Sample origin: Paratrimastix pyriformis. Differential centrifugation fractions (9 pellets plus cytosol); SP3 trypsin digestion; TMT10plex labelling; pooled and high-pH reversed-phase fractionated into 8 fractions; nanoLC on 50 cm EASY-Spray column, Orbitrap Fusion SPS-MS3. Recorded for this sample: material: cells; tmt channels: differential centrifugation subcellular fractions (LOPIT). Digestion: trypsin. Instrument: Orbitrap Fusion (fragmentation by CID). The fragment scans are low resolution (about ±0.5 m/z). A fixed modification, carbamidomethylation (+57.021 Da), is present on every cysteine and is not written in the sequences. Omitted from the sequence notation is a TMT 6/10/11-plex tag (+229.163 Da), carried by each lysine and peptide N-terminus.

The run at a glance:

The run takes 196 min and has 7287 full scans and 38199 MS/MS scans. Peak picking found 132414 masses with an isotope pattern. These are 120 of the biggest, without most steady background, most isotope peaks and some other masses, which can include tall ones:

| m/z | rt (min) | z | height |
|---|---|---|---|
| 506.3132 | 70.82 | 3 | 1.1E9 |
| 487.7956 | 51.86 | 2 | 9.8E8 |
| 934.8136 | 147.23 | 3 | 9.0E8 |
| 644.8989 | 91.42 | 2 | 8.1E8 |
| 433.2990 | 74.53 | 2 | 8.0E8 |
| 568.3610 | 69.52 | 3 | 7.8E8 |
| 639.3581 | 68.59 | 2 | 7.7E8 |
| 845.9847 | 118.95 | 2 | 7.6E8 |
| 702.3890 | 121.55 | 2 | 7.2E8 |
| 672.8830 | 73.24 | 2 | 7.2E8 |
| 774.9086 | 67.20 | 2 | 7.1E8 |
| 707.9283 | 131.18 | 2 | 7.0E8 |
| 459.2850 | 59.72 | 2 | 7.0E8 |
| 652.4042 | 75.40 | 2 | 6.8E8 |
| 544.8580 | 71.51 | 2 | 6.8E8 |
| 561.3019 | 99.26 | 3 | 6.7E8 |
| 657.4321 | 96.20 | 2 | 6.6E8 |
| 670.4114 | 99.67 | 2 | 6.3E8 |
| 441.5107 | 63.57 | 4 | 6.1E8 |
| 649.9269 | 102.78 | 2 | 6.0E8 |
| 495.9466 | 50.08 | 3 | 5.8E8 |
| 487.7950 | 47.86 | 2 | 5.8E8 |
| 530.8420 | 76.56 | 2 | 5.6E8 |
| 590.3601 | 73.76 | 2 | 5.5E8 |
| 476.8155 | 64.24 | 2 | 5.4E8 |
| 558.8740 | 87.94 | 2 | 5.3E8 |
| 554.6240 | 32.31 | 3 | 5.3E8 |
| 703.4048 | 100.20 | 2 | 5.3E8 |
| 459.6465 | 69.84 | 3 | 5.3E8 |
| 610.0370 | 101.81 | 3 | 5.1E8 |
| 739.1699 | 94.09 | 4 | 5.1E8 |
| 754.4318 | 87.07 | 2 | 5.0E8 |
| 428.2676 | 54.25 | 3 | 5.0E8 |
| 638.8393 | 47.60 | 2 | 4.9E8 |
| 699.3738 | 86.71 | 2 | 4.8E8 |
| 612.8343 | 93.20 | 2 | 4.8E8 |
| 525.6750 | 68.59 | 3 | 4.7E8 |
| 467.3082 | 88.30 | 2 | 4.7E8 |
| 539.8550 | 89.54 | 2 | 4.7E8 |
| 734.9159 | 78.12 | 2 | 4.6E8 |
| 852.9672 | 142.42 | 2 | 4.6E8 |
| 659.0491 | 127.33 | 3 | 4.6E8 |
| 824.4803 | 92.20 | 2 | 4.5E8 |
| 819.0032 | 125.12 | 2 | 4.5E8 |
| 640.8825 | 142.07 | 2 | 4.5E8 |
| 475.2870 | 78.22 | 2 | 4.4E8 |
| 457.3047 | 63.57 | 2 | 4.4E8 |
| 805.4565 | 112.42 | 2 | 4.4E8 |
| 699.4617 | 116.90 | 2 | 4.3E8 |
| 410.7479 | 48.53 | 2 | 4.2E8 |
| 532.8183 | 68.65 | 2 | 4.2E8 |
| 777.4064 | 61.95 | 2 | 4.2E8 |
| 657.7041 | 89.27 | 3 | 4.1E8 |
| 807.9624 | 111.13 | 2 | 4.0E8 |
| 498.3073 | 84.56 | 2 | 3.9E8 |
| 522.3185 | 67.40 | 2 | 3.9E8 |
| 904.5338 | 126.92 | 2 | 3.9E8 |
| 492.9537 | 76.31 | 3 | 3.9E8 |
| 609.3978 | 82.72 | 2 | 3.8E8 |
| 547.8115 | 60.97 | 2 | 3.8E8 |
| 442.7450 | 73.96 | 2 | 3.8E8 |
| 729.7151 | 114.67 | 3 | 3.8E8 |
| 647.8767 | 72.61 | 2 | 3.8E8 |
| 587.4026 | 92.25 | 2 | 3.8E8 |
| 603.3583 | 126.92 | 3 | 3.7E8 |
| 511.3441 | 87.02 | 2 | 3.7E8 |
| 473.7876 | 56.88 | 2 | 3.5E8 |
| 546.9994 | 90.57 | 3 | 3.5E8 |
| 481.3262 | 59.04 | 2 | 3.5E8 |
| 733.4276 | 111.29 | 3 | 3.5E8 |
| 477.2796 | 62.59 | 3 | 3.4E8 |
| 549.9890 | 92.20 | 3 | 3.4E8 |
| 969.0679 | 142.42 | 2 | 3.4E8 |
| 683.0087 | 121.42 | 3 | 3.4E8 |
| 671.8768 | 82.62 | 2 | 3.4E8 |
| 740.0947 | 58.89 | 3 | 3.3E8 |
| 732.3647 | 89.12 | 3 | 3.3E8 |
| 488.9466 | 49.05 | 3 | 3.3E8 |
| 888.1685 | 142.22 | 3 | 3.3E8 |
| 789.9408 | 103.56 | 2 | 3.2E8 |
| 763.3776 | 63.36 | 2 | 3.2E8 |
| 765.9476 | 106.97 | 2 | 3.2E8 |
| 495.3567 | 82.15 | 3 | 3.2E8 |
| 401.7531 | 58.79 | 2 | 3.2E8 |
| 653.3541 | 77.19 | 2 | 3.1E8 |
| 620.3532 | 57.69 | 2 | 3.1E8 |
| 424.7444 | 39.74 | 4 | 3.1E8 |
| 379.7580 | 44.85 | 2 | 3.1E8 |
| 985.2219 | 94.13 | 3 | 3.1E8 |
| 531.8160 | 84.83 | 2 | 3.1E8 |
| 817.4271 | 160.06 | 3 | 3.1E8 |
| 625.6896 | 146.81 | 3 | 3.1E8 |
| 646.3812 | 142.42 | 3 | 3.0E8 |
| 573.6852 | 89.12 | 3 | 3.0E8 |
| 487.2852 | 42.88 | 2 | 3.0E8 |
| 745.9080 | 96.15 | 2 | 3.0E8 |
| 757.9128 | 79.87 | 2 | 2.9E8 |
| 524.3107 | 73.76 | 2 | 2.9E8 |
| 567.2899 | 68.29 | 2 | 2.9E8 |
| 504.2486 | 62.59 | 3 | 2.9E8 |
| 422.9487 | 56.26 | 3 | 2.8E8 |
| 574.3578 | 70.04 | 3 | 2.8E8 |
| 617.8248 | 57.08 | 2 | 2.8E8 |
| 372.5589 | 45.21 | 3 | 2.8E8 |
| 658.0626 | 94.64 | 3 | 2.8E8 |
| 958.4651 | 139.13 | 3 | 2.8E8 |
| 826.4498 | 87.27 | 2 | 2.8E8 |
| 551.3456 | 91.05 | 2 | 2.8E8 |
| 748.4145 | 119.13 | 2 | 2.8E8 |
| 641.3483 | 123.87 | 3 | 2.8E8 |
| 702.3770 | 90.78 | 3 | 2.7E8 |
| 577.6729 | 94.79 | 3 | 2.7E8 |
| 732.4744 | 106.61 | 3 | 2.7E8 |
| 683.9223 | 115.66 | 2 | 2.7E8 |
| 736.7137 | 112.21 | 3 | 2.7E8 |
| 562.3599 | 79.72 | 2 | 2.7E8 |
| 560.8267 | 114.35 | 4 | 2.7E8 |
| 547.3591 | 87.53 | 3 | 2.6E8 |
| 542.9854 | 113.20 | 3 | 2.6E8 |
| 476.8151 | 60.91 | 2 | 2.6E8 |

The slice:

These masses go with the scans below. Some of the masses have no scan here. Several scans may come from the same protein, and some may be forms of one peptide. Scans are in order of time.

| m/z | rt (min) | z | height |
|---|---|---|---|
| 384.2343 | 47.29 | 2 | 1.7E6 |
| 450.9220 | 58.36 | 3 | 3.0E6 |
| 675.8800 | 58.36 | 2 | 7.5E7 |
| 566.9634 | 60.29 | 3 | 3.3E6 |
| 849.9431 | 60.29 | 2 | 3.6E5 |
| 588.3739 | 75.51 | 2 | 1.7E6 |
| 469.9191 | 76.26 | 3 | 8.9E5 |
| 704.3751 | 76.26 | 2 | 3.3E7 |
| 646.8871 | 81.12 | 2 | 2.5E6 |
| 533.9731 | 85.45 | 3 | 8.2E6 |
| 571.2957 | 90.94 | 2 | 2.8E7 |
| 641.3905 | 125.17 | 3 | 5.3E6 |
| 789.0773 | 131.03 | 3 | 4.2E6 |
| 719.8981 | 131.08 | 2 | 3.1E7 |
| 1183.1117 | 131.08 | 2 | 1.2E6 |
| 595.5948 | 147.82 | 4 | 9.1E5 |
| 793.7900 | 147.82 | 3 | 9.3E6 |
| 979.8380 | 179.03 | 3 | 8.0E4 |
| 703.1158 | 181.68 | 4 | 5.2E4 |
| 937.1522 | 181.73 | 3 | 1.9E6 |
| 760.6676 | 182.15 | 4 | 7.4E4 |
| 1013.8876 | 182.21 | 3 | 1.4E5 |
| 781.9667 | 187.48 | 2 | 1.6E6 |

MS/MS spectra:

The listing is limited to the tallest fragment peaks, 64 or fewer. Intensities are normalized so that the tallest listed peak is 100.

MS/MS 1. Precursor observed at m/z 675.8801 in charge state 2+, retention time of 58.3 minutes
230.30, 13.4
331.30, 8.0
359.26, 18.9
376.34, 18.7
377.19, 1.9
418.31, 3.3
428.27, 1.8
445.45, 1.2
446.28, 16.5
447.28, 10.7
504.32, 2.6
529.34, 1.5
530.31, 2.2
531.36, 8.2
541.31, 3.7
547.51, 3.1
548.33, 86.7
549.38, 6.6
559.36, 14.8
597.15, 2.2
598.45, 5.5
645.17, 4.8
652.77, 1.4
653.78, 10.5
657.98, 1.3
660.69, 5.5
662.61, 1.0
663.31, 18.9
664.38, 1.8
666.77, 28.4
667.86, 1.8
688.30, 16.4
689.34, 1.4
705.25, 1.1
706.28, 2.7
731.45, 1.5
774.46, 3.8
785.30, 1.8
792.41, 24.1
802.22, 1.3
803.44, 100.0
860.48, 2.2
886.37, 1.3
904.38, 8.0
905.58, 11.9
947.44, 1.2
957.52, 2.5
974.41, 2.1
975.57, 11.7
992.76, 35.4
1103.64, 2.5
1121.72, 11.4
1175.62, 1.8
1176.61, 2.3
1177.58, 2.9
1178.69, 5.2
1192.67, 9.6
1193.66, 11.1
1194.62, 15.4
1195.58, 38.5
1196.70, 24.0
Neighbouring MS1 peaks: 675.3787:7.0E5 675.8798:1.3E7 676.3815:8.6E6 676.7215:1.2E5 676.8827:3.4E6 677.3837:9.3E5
Proposed sequence: ESIEDTAK 0.99
Fragment annotation: {"b5": 803.44, "y3": 548.33, "y7": 992.76, "prec-H2O++": 666.77, "y5": 792.41, "b1": 359.26, "y4": 663.31, "y1": 376.34, "b2": 446.28, "b4": 688.30, "b3": 559.36, "y6": 905.58, "b7": 975.57, "a3 or y3-NH3": 531.36, "a1": 331.30, "b6": 904.38, "y3 13C": 549.38, "y5-H2O": 774.46, "b3-H2O": 541.31, "a2": 418.31, "b7-H2O": 957.52, "y3-H2O": 530.31, "y1 13C": 377.19, "y4 13C": 664.38, "b4 13C": 689.34}

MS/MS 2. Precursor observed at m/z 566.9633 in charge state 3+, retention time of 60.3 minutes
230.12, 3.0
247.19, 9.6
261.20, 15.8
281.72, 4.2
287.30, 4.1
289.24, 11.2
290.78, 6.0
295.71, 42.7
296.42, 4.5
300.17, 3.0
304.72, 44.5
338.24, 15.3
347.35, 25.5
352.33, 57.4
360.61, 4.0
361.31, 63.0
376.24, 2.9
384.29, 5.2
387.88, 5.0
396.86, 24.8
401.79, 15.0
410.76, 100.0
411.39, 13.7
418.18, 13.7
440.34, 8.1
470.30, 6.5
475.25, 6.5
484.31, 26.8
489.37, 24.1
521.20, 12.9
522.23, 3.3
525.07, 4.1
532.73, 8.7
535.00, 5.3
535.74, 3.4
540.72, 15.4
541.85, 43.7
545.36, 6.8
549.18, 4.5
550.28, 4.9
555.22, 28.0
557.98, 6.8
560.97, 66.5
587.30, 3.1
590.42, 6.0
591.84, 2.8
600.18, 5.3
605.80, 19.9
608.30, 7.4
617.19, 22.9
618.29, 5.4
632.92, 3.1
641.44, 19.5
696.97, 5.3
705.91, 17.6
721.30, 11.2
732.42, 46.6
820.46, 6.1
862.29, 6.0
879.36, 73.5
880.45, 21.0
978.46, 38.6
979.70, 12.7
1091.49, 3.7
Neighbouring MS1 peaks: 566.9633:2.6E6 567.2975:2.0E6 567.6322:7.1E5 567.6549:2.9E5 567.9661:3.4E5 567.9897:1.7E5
Proposed sequence: GPHSIVFDQAENR 0.99
Fragment annotation: {"b6++": 410.76, "y7": 879.36, "prec-H2O+++": 560.97, "b5++": 361.31, "y6": 732.42, "b4++": 304.72, "b8++": 541.85, "y8": 978.46, "b7++": 484.31, "y4": 489.37, "y5": 617.19, "y7 13C": 880.45, "b9++": 605.80, "b10++": 641.44, "b11++": 705.91, "b3++": 261.20, "b6-H2O++": 401.79, "y3": 418.18, "b3": 521.20, "y2": 289.24, "b5": 721.30, "b8-H2O++": 532.73, "y7++": 440.34, "b4": 608.30, "b6": 820.46, "y5 13C": 618.29, "y5-NH3": 600.18, "b2": 384.29, "b1": 287.30, "y9": 1091.49, "b3 13C": 522.23}

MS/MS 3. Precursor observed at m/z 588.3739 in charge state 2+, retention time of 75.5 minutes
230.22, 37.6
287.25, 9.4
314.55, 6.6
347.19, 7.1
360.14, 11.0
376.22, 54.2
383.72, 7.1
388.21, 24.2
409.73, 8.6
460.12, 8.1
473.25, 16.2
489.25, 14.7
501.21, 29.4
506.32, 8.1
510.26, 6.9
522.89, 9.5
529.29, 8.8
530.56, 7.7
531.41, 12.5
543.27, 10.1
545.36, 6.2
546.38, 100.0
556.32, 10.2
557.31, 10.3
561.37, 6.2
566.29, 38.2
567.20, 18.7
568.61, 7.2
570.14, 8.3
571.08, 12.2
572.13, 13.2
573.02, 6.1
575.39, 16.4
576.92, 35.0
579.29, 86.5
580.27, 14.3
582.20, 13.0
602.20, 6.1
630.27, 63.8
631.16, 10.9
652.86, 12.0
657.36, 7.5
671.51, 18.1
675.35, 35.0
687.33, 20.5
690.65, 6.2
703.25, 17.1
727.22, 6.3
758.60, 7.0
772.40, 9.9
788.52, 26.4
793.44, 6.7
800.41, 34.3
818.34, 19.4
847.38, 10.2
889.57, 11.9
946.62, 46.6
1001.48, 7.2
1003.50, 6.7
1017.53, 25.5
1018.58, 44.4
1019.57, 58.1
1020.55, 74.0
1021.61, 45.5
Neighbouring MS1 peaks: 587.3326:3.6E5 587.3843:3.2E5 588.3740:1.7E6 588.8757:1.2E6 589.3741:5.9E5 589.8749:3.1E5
Proposed sequence: GTLEGLK 0.99
Fragment annotation: {"y3": 546.38, "prec-H2O++": 579.29, "b4": 630.27, "y1": 376.22, "y4": 675.35, "b6": 800.41, "b3": 501.21, "y5": 788.52, "b2": 388.21, "b5": 687.33, "a3": 473.25, "y2": 489.25, "y6": 889.57, "a2": 360.14, "b4 13C": 631.16, "a6": 772.40, "b1": 287.25, "y3-NH3": 529.29, "y4-H2O": 657.36}

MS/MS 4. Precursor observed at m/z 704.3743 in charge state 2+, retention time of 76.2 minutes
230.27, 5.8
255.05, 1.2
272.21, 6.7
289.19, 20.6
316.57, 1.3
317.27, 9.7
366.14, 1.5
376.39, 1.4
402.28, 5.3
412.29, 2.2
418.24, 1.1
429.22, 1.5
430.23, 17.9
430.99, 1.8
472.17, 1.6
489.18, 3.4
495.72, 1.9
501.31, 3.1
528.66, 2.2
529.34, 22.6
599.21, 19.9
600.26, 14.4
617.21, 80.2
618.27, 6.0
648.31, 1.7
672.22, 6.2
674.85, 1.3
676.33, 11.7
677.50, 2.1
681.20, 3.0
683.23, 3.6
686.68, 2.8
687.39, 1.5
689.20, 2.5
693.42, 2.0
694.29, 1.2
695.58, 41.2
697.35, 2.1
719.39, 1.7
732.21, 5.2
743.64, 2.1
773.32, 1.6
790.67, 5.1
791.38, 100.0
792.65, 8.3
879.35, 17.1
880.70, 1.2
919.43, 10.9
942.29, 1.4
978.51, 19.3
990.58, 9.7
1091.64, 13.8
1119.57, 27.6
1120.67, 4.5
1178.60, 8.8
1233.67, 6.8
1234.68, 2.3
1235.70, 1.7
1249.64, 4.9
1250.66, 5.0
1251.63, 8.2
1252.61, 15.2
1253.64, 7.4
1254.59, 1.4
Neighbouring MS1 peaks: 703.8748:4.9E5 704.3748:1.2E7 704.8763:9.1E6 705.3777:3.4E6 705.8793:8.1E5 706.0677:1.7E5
Compared with scan 2, this peptide measures about 291.13 Da lighter. Recurring here: scan 2's y4, y5, y6, y7, y8 and y9. Moved by the same mass: that scan's b4 to 317.27 (b1 here), b5 to 430.23 (b2 here), b6 to 529.34 (b3 here).
Proposed sequence: SIVFDQAENR 0.99
Fragment annotation: {"b5": 791.38, "y5": 617.21, "prec-H2O++": 695.58, "b8": 1119.57, "b3": 529.34, "y2 or a1": 289.19, "y5-H2O": 599.21, "y8": 978.51, "b2": 430.23, "y7": 879.35, "y9": 1091.64, "b4": 676.33, "b6": 919.43, "b1": 317.27, "b7": 990.58, "b9": 1233.67, "y2-NH3": 272.21, "y5 13C": 618.27, "a2": 402.28, "y6": 732.21, "b8 13C": 1120.67, "y4": 489.18, "a3": 501.31, "b9 13C": 1234.68, "b2-H2O": 412.29, "b4 13C": 677.50}

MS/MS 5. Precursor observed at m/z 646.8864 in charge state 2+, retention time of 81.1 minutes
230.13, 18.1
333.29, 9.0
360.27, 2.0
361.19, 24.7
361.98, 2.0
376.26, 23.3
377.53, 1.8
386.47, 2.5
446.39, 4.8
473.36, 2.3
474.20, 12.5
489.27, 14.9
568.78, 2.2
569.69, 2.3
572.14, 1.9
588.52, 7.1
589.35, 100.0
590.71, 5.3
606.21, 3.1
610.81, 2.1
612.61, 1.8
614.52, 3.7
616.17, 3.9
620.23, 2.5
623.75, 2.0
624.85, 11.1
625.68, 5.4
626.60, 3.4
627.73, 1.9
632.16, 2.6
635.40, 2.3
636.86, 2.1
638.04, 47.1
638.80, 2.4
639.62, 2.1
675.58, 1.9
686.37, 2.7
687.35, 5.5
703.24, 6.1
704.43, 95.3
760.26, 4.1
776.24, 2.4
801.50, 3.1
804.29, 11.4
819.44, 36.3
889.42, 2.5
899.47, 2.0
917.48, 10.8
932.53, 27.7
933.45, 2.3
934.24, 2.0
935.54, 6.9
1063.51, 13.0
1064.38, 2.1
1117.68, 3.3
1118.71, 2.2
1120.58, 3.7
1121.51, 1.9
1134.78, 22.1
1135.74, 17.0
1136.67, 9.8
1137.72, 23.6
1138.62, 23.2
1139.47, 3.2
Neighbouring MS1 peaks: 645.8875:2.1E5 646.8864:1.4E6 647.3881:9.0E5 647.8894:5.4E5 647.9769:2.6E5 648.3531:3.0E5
Proposed sequence: MIDNTLK 0.99
Fragment annotation: {"b3": 589.35, "y4": 704.43, "prec-H2O++": 638.04, "y5": 819.44, "y6": 932.53, "b1": 361.19, "y1": 376.26, "y2": 489.27, "b2": 474.20, "b5": 804.29, "b6": 917.48, "a1": 333.29, "b4": 703.24, "y4-NH3": 687.35, "a2": 446.39, "y5-H2O": 801.50, "y6 13C": 933.45, "b6-H2O": 899.47}

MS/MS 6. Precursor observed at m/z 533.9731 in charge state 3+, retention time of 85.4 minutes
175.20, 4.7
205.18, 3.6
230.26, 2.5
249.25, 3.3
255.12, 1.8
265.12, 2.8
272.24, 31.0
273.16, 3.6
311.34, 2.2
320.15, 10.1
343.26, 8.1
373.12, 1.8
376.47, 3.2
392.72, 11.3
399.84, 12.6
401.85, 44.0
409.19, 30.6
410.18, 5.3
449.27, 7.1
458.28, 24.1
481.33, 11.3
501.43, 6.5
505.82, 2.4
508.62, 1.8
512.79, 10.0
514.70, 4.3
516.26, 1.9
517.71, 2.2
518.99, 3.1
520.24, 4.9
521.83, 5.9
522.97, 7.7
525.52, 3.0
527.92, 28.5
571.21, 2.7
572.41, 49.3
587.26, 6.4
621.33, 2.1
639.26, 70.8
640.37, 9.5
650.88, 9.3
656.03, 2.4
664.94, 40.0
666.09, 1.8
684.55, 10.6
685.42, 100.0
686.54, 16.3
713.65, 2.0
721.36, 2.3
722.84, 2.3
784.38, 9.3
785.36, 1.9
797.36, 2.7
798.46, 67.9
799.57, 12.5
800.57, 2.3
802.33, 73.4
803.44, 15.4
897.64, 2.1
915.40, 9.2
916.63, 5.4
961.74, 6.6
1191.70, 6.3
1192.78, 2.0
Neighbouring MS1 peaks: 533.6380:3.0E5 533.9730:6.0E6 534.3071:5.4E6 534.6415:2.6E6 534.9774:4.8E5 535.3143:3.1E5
Proposed sequence: TLGALLYTEHPR 0.99
Fragment annotation: {"b5": 685.42, "y6": 802.33, "y5": 639.26, "b6": 798.46, "b4": 572.41, "y6++": 401.85, "b10++": 664.94, "y2": 272.24, "y3": 409.19, "prec-H2O+++": 527.92, "y7++": 458.28, "b5 13C": 686.54, "y6 13C": 803.44, "b6++": 399.84, "b6 13C": 799.57, "b7++": 481.33, "y6-H2O++": 392.72, "y5++": 320.15, "y5 13C": 640.37, "y6-H2O": 784.38, "y7": 915.40, "b5++": 343.26, "b8-H2O++": 522.97, "y7-H2O++": 449.27, "b9-H2O++": 587.26, "b9": 1191.70, "y3 13C": 410.18, "y4-H2O": 520.24, "y1": 175.20, "y8++": 514.70, "y3++": 205.18, "y8-H2O++": 505.82, "y5-H2O": 621.33, "b9 13C": 1192.78, "y6-H2O 13C": 785.36}

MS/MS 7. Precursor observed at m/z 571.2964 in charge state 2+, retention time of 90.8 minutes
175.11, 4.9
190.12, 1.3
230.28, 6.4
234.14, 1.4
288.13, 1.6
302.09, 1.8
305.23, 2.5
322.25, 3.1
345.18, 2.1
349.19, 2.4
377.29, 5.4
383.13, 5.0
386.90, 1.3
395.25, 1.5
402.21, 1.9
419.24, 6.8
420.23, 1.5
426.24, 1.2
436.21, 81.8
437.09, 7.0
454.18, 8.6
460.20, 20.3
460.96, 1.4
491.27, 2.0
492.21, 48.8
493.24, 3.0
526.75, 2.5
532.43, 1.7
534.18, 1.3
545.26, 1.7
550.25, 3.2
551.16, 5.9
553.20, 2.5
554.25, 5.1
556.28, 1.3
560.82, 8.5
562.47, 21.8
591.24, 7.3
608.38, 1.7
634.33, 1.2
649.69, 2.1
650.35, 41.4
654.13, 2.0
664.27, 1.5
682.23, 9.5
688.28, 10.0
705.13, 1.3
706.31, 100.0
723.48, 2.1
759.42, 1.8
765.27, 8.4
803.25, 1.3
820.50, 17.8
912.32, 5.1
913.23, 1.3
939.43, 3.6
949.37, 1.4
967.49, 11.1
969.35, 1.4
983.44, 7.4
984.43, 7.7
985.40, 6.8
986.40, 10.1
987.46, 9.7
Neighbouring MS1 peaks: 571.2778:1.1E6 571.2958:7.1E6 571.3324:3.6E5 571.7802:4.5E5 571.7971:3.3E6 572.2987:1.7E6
Proposed sequence: FDVDNFR 0.99
Fragment annotation: {"b4": 706.31, "y3": 436.21, "b2": 492.21, "y5": 650.35, "prec-H2O++": 562.47, "b5": 820.50, "b6": 967.49, "b4-H2O": 688.28, "y6": 765.27, "b3": 591.24, "y3 13C": 437.09, "y3-NH3": 419.24, "y4": 551.16, "b1": 377.29, "y6++": 383.13, "y1": 175.11, "a6": 939.43, "y2": 322.25, "b2 13C": 493.24, "y2-NH3": 305.23, "a1": 349.19, "y3-NH3 13C": 420.23}

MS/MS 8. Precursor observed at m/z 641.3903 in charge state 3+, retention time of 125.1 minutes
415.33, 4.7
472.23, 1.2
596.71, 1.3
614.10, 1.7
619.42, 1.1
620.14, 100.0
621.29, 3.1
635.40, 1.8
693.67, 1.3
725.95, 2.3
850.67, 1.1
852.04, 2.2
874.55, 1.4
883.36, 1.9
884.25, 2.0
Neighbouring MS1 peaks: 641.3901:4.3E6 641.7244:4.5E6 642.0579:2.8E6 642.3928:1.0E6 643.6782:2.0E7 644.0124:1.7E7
Proposed sequence: TLLM[+15.9949]LFEKPSLR 0.90
Fragment annotation: {"y5++": 415.33, "b8++": 725.95}

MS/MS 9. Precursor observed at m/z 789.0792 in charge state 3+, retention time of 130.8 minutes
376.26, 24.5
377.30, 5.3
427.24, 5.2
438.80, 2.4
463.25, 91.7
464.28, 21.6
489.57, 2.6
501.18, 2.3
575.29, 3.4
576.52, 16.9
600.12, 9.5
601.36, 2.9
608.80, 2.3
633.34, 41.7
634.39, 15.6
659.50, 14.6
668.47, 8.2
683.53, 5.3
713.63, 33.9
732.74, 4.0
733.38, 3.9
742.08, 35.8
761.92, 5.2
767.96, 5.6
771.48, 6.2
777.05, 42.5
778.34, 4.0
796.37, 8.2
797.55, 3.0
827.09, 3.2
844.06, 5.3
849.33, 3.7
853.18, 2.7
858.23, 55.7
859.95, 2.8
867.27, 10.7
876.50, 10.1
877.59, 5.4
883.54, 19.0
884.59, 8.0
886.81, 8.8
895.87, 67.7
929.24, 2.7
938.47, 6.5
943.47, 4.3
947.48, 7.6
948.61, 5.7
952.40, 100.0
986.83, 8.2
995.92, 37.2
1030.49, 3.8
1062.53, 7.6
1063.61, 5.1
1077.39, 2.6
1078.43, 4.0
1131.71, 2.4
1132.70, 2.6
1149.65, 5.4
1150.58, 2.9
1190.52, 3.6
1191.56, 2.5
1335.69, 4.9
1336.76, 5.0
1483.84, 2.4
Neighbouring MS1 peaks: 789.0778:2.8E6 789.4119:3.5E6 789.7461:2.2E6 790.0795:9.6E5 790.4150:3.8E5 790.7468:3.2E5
Proposed sequence: GVDVIYADSWM[+15.9949]SYGISK 0.99
Fragment annotation: {"b15++": 952.40, "y2": 463.25, "b14++": 895.87, "y4": 633.34, "b16++": 995.92, "b11++": 742.08, "y1": 376.26, "y2 13C": 464.28, "y6 or y13++": 883.54, "y3": 576.52, "y4 13C": 634.39, "b10-H2O++": 659.50, "b13++": 867.27, "b6": 876.50, "b14-H2O++ or b14-NH3++": 886.81, "y5": 796.37, "b16-H2O++ or b16-NH3++": 986.83, "b10++": 668.47, "b8": 1062.53, "b7": 947.48, "b7 13C": 948.61, "b9": 1149.65, "b6 13C": 877.59, "y1 13C": 377.30, "b8 13C": 1063.61, "b10 13C": 1336.76, "b10": 1335.69, "y5-H2O": 778.34, "y7": 1030.49, "b9++": 575.29, "y12++": 827.09, "y5 13C": 797.55, "b9 13C": 1150.58, "y8++": 608.80, "b3": 501.18}

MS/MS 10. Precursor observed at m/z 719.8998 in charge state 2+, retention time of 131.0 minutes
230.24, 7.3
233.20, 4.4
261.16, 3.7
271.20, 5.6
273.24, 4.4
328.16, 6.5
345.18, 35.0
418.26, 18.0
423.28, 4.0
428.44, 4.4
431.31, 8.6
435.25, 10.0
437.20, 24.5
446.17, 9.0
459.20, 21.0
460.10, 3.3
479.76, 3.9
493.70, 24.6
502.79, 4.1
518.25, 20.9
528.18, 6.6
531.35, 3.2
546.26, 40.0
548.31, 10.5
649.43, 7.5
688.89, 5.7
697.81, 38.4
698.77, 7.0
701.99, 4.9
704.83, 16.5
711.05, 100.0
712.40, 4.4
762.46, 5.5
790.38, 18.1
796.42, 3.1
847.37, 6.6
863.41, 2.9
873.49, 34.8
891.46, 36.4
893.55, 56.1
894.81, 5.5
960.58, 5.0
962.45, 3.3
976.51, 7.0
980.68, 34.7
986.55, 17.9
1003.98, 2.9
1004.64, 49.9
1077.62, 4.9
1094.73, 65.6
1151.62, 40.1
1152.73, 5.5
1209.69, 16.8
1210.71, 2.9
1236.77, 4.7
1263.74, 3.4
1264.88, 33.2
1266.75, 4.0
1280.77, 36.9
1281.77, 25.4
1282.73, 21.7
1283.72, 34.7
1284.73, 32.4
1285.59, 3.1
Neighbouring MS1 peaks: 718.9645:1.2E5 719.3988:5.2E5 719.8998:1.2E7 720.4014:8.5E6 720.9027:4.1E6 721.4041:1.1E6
Proposed sequence: DNSPFTIFLR 0.99
Fragment annotation: {"prec-H2O++": 711.05, "y9": 1094.73, "y7": 893.55, "b7": 1004.64, "b8": 1151.62, "b3": 546.26, "b6": 891.46, "b1": 345.18, "b6-H2O": 873.49, "y8": 980.68, "b2": 459.20, "a3": 518.25, "b5": 790.38, "y3-NH3": 418.26, "b7-H2O": 986.55, "y4": 548.31, "y3": 435.25, "a2": 431.31, "y5": 649.43, "a7": 976.51, "b3-H2O": 528.18, "y2-NH3": 271.20, "b8 13C": 1152.73, "a5": 762.46, "y9-NH3": 1077.62, "a9": 1236.77, "b2 13C": 460.10, "y4-NH3": 531.35, "y6": 796.42}

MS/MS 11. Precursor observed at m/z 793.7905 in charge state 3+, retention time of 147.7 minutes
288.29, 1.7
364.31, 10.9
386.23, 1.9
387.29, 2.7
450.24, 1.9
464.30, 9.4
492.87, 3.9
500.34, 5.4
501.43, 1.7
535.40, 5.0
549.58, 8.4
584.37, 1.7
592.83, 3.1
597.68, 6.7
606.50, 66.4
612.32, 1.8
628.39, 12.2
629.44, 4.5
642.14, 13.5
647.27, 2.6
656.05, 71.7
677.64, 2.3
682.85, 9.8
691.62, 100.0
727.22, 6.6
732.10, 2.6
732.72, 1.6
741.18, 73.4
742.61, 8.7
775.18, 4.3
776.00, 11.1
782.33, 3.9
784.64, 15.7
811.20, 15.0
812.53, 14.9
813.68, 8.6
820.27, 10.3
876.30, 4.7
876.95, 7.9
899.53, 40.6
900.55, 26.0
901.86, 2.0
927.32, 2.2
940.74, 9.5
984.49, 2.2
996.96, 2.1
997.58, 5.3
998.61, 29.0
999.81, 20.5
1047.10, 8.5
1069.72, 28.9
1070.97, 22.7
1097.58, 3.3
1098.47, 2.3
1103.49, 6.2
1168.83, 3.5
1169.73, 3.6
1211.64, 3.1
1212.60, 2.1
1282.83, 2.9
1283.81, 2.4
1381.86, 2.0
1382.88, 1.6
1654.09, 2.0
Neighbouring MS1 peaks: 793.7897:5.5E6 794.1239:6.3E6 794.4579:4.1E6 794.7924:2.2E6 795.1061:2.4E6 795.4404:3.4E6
Proposed sequence: RPEDAEGLNVAVSALQIVLR 0.99
Fragment annotation: {"b11++": 691.62, "b12++": 741.18, "b10++": 656.05, "b9++": 606.50, "y8": 899.53, "y9": 998.61, "y10": 1069.72, "y8 13C": 900.55, "y9 13C": 999.81, "b13++": 784.64, "b14-H2O++": 811.20, "y7": 812.53, "y12++": 642.14, "y5": 628.39, "b4++": 364.31, "b14++": 820.27, "b11-NH3++ or b11-H2O++": 682.85, "b16++": 940.74, "b6++": 464.30, "y7 13C": 813.68, "b8++": 549.58, "b15++": 876.95, "y4": 500.34, "y10++": 535.40, "y5 13C": 629.44, "b7++": 492.87, "y11": 1168.83, "b8": 1097.58, "b9": 1211.64, "y12": 1282.83, "y3": 387.29, "b12-H2O++": 732.10, "y12 13C": 1283.81, "b8 13C": 1098.47, "b7": 984.49, "b6": 927.32, "b17++": 996.96, "b9 13C": 1212.60, "b1": 386.23, "b3": 612.32, "a3": 584.37, "y4 13C": 501.43}

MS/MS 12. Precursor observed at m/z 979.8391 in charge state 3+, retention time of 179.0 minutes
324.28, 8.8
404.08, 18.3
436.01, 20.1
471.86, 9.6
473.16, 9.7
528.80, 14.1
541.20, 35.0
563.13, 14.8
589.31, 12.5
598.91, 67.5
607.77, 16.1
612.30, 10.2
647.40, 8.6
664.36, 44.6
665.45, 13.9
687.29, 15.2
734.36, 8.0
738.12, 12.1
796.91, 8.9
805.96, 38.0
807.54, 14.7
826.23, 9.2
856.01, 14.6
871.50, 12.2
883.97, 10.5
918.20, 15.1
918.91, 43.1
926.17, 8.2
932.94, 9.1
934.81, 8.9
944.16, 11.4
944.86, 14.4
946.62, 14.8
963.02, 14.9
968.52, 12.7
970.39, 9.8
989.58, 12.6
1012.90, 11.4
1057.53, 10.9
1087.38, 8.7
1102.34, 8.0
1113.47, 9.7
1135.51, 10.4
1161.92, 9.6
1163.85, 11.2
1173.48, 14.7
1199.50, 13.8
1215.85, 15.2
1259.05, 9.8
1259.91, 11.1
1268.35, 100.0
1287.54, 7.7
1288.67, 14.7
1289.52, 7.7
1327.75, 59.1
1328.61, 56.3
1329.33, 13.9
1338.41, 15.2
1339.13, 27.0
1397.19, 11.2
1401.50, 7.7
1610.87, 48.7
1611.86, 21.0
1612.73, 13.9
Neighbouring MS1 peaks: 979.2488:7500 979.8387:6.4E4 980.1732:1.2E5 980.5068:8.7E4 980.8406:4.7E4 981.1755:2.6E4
Proposed sequence: TVQELAANSAIPIINALDDFAHPCQ 0.90
Fragment annotation: {"b11": 1327.75, "b11 13C": 1328.61, "y14": 1610.87, "b11++": 664.36, "b16++": 918.91, "y14++": 805.96, "y4": 541.20, "y14 13C": 1611.86, "y3": 404.08, "b4": 687.29, "y10": 1173.48, "b6": 871.50, "b20++": 1163.85, "y5": 612.30, "b14++": 826.23, "y14-H2O++": 796.91, "y9": 1102.34, "y11": 1287.54}

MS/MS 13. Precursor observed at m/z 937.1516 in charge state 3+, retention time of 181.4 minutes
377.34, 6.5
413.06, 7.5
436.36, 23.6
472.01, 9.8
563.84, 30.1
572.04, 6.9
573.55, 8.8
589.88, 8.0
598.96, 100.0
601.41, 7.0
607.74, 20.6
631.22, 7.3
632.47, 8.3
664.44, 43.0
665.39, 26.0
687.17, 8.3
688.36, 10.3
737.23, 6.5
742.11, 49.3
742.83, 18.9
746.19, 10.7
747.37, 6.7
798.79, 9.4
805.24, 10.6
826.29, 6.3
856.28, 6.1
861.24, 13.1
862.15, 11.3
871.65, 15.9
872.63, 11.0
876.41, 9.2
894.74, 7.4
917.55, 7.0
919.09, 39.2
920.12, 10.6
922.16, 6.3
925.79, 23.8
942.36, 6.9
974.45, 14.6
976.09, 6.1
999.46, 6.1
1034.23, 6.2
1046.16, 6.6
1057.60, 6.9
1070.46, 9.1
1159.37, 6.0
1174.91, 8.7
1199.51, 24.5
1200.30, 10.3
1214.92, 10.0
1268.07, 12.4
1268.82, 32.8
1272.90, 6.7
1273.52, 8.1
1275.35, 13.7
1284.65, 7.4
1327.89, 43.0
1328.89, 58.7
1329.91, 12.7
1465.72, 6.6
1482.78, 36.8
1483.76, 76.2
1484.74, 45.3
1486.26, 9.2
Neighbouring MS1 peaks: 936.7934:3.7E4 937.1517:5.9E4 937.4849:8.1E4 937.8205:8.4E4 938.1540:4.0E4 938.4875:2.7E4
Against scan 12, this peptide measures about 128.06 Da lighter. Shared peaks include scan 12's b6, b11, b11++ and b14++. Shifted by that mass, divided by the ion's charge: that scan's y4 to 413.06 (y3 here), y9 to 974.45 (y8 here), y11 to 1159.37 (y10 here), y14 to 1482.78 (y13 here), y14++ to 742.11 (y13++ here).
Proposed sequence: TVQELAANSAIPIINALDDFAHPC 0.99
Fragment annotation: {"y13++": 742.11, "b11++": 664.44, "b11": 1327.89, "y13": 1482.78, "b21++": 1199.51, "b6++": 436.36, "b6": 871.65, "y8": 974.45, "y7": 861.24, "b22++": 1268.07, "b6 13C": 872.63, "y6": 746.19, "b10": 1214.92, "b7++": 472.01, "y14++": 798.79, "y3": 413.06, "y5": 631.22, "y6 13C": 747.37, "y13-NH3": 1465.72, "b14++": 826.29, "y10": 1159.37}

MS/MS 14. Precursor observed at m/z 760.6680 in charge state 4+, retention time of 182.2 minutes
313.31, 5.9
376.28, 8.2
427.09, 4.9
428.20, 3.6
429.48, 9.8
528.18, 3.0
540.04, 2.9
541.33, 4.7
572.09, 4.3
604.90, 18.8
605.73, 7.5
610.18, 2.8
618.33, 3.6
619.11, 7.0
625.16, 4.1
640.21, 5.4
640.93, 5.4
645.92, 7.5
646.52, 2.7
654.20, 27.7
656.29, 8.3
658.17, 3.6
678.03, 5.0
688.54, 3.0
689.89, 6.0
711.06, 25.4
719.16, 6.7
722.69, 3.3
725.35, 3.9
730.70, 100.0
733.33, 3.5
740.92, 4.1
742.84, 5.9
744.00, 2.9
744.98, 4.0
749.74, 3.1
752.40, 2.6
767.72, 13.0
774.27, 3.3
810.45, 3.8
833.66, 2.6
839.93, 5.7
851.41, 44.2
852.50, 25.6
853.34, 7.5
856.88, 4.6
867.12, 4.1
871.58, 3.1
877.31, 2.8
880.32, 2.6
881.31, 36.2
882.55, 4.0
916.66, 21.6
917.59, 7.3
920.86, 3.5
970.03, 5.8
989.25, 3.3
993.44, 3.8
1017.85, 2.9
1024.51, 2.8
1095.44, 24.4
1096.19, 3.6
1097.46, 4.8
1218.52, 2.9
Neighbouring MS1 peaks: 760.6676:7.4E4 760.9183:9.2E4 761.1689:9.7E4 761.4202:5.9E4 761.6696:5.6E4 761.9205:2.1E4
Proposed sequence: FMPFQINEALLQVAKPDVIFM[+15.9949]N 0.99
Fragment annotation: {"y7": 851.41, "b13++": 881.31, "b9++": 654.20, "y7 13C": 852.50, "b10++": 711.06, "b15++": 1095.44, "b14++": 916.66, "y8++": 604.90, "b11++": 767.72, "y3": 427.09, "y13++": 867.12, "y12++": 810.45, "b6": 993.44, "b5": 880.32, "b4": 752.40}

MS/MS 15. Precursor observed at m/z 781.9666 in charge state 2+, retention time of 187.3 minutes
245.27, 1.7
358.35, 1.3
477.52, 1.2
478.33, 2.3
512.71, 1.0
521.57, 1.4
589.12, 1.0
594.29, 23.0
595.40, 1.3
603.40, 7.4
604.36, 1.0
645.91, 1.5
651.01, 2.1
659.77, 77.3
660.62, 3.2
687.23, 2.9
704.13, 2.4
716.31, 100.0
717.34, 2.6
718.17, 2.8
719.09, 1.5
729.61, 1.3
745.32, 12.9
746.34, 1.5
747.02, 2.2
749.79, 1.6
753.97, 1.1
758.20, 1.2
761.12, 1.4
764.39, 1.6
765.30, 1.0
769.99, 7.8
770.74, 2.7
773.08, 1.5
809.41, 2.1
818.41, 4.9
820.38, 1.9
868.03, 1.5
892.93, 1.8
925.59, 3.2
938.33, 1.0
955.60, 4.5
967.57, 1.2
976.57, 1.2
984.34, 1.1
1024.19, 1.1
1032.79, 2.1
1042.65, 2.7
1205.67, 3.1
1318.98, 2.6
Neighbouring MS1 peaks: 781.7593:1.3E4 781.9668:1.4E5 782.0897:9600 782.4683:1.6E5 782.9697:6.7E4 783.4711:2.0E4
Proposed sequence: TTALEPLSYLLL 0.90
Fragment annotation: {"b5": 745.32, "y7": 818.41, "b7": 955.60, "b9": 1205.67, "b10": 1318.98, "b5 13C": 746.34}

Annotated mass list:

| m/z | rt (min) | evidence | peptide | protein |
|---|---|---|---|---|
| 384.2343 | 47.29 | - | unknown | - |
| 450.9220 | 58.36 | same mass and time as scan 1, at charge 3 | ESIEDTAK | ornithine carbamoyltransferase (A0ABQ8UXT3) |
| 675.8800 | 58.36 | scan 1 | ESIEDTAK | ornithine carbamoyltransferase (A0ABQ8UXT3) |
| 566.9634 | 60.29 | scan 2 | GPHSIVFDQAENR | ornithine carbamoyltransferase (A0ABQ8UXT3) |
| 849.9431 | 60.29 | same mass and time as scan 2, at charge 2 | GPHSIVFDQAENR | ornithine carbamoyltransferase (A0ABQ8UXT3) |
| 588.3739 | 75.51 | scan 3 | GTLEGLK | ornithine carbamoyltransferase (A0ABQ8UXT3) |
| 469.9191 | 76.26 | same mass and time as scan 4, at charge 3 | SIVFDQAENR | ornithine carbamoyltransferase (A0ABQ8UXT3) |
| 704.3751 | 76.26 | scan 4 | SIVFDQAENR | ornithine carbamoyltransferase (A0ABQ8UXT3) |
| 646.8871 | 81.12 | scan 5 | MIDNTLK | V-type proton ATPase subunit H (A0ABQ8UIR4) |
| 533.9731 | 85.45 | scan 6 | TLGALLYTEHPR | V-type proton ATPase subunit H (A0ABQ8UIR4) |
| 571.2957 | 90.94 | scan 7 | FDVDNFR | V-type proton ATPase subunit H (A0ABQ8UIR4) |
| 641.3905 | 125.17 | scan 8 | TLLM[+15.9949]LFEKPSLR | ornithine carbamoyltransferase (A0ABQ8UXT3) |
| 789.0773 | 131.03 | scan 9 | GVDVIYADSWM[+15.9949]SYGISK | ornithine carbamoyltransferase (A0ABQ8UXT3) |
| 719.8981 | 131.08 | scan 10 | DNSPFTIFLR | V-type proton ATPase subunit H (A0ABQ8UIR4) |
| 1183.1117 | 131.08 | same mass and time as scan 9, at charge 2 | GVDVIYADSWM[+15.9949]SYGISK | ornithine carbamoyltransferase (A0ABQ8UXT3) |
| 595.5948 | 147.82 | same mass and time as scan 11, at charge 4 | RPEDAEGLNVAVSALQIVLR | V-type proton ATPase subunit H (A0ABQ8UIR4) |
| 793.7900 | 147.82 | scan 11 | RPEDAEGLNVAVSALQIVLR | V-type proton ATPase subunit H (A0ABQ8UIR4) |
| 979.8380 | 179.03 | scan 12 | TVQELAANSAIPIINALDDFAHPCQ | ornithine carbamoyltransferase (A0ABQ8UXT3) |
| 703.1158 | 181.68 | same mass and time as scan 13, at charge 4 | TVQELAANSAIPIINALDDFAHPC | ornithine carbamoyltransferase (A0ABQ8UXT3) |
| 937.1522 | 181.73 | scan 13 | TVQELAANSAIPIINALDDFAHPC | ornithine carbamoyltransferase (A0ABQ8UXT3) |
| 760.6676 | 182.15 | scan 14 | FMPFQINEALLQVAKPDVIFM[+15.9949]N | ornithine carbamoyltransferase (A0ABQ8UXT3) |
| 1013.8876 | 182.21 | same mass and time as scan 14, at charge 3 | FMPFQINEALLQVAKPDVIFM[+15.9949]N | ornithine carbamoyltransferase (A0ABQ8UXT3) |
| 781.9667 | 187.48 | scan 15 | TTALEPLSYLLL | V-type proton ATPase subunit H (A0ABQ8UIR4) |

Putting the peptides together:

- Scans 1, 2, 3, 4, 8, 9, 12, 13 and 14: 9 peptides of ornithine carbamoyltransferase (PAPYR_1385, A0ABQ8UXT3). These scans cover residues 41-52, 82-89, 107-131, 144-150, 219-235, 245-266 and 283-295 of its 313 residues.
- Scans 5, 6, 7, 10, 11 and 15: 6 peptides of V-type proton ATPase subunit H (PAPYR_4911, A0ABQ8UIR4). These scans cover residues 78-96, 115-124, 169-188, 356-362 and 366-377 of its 478 residues.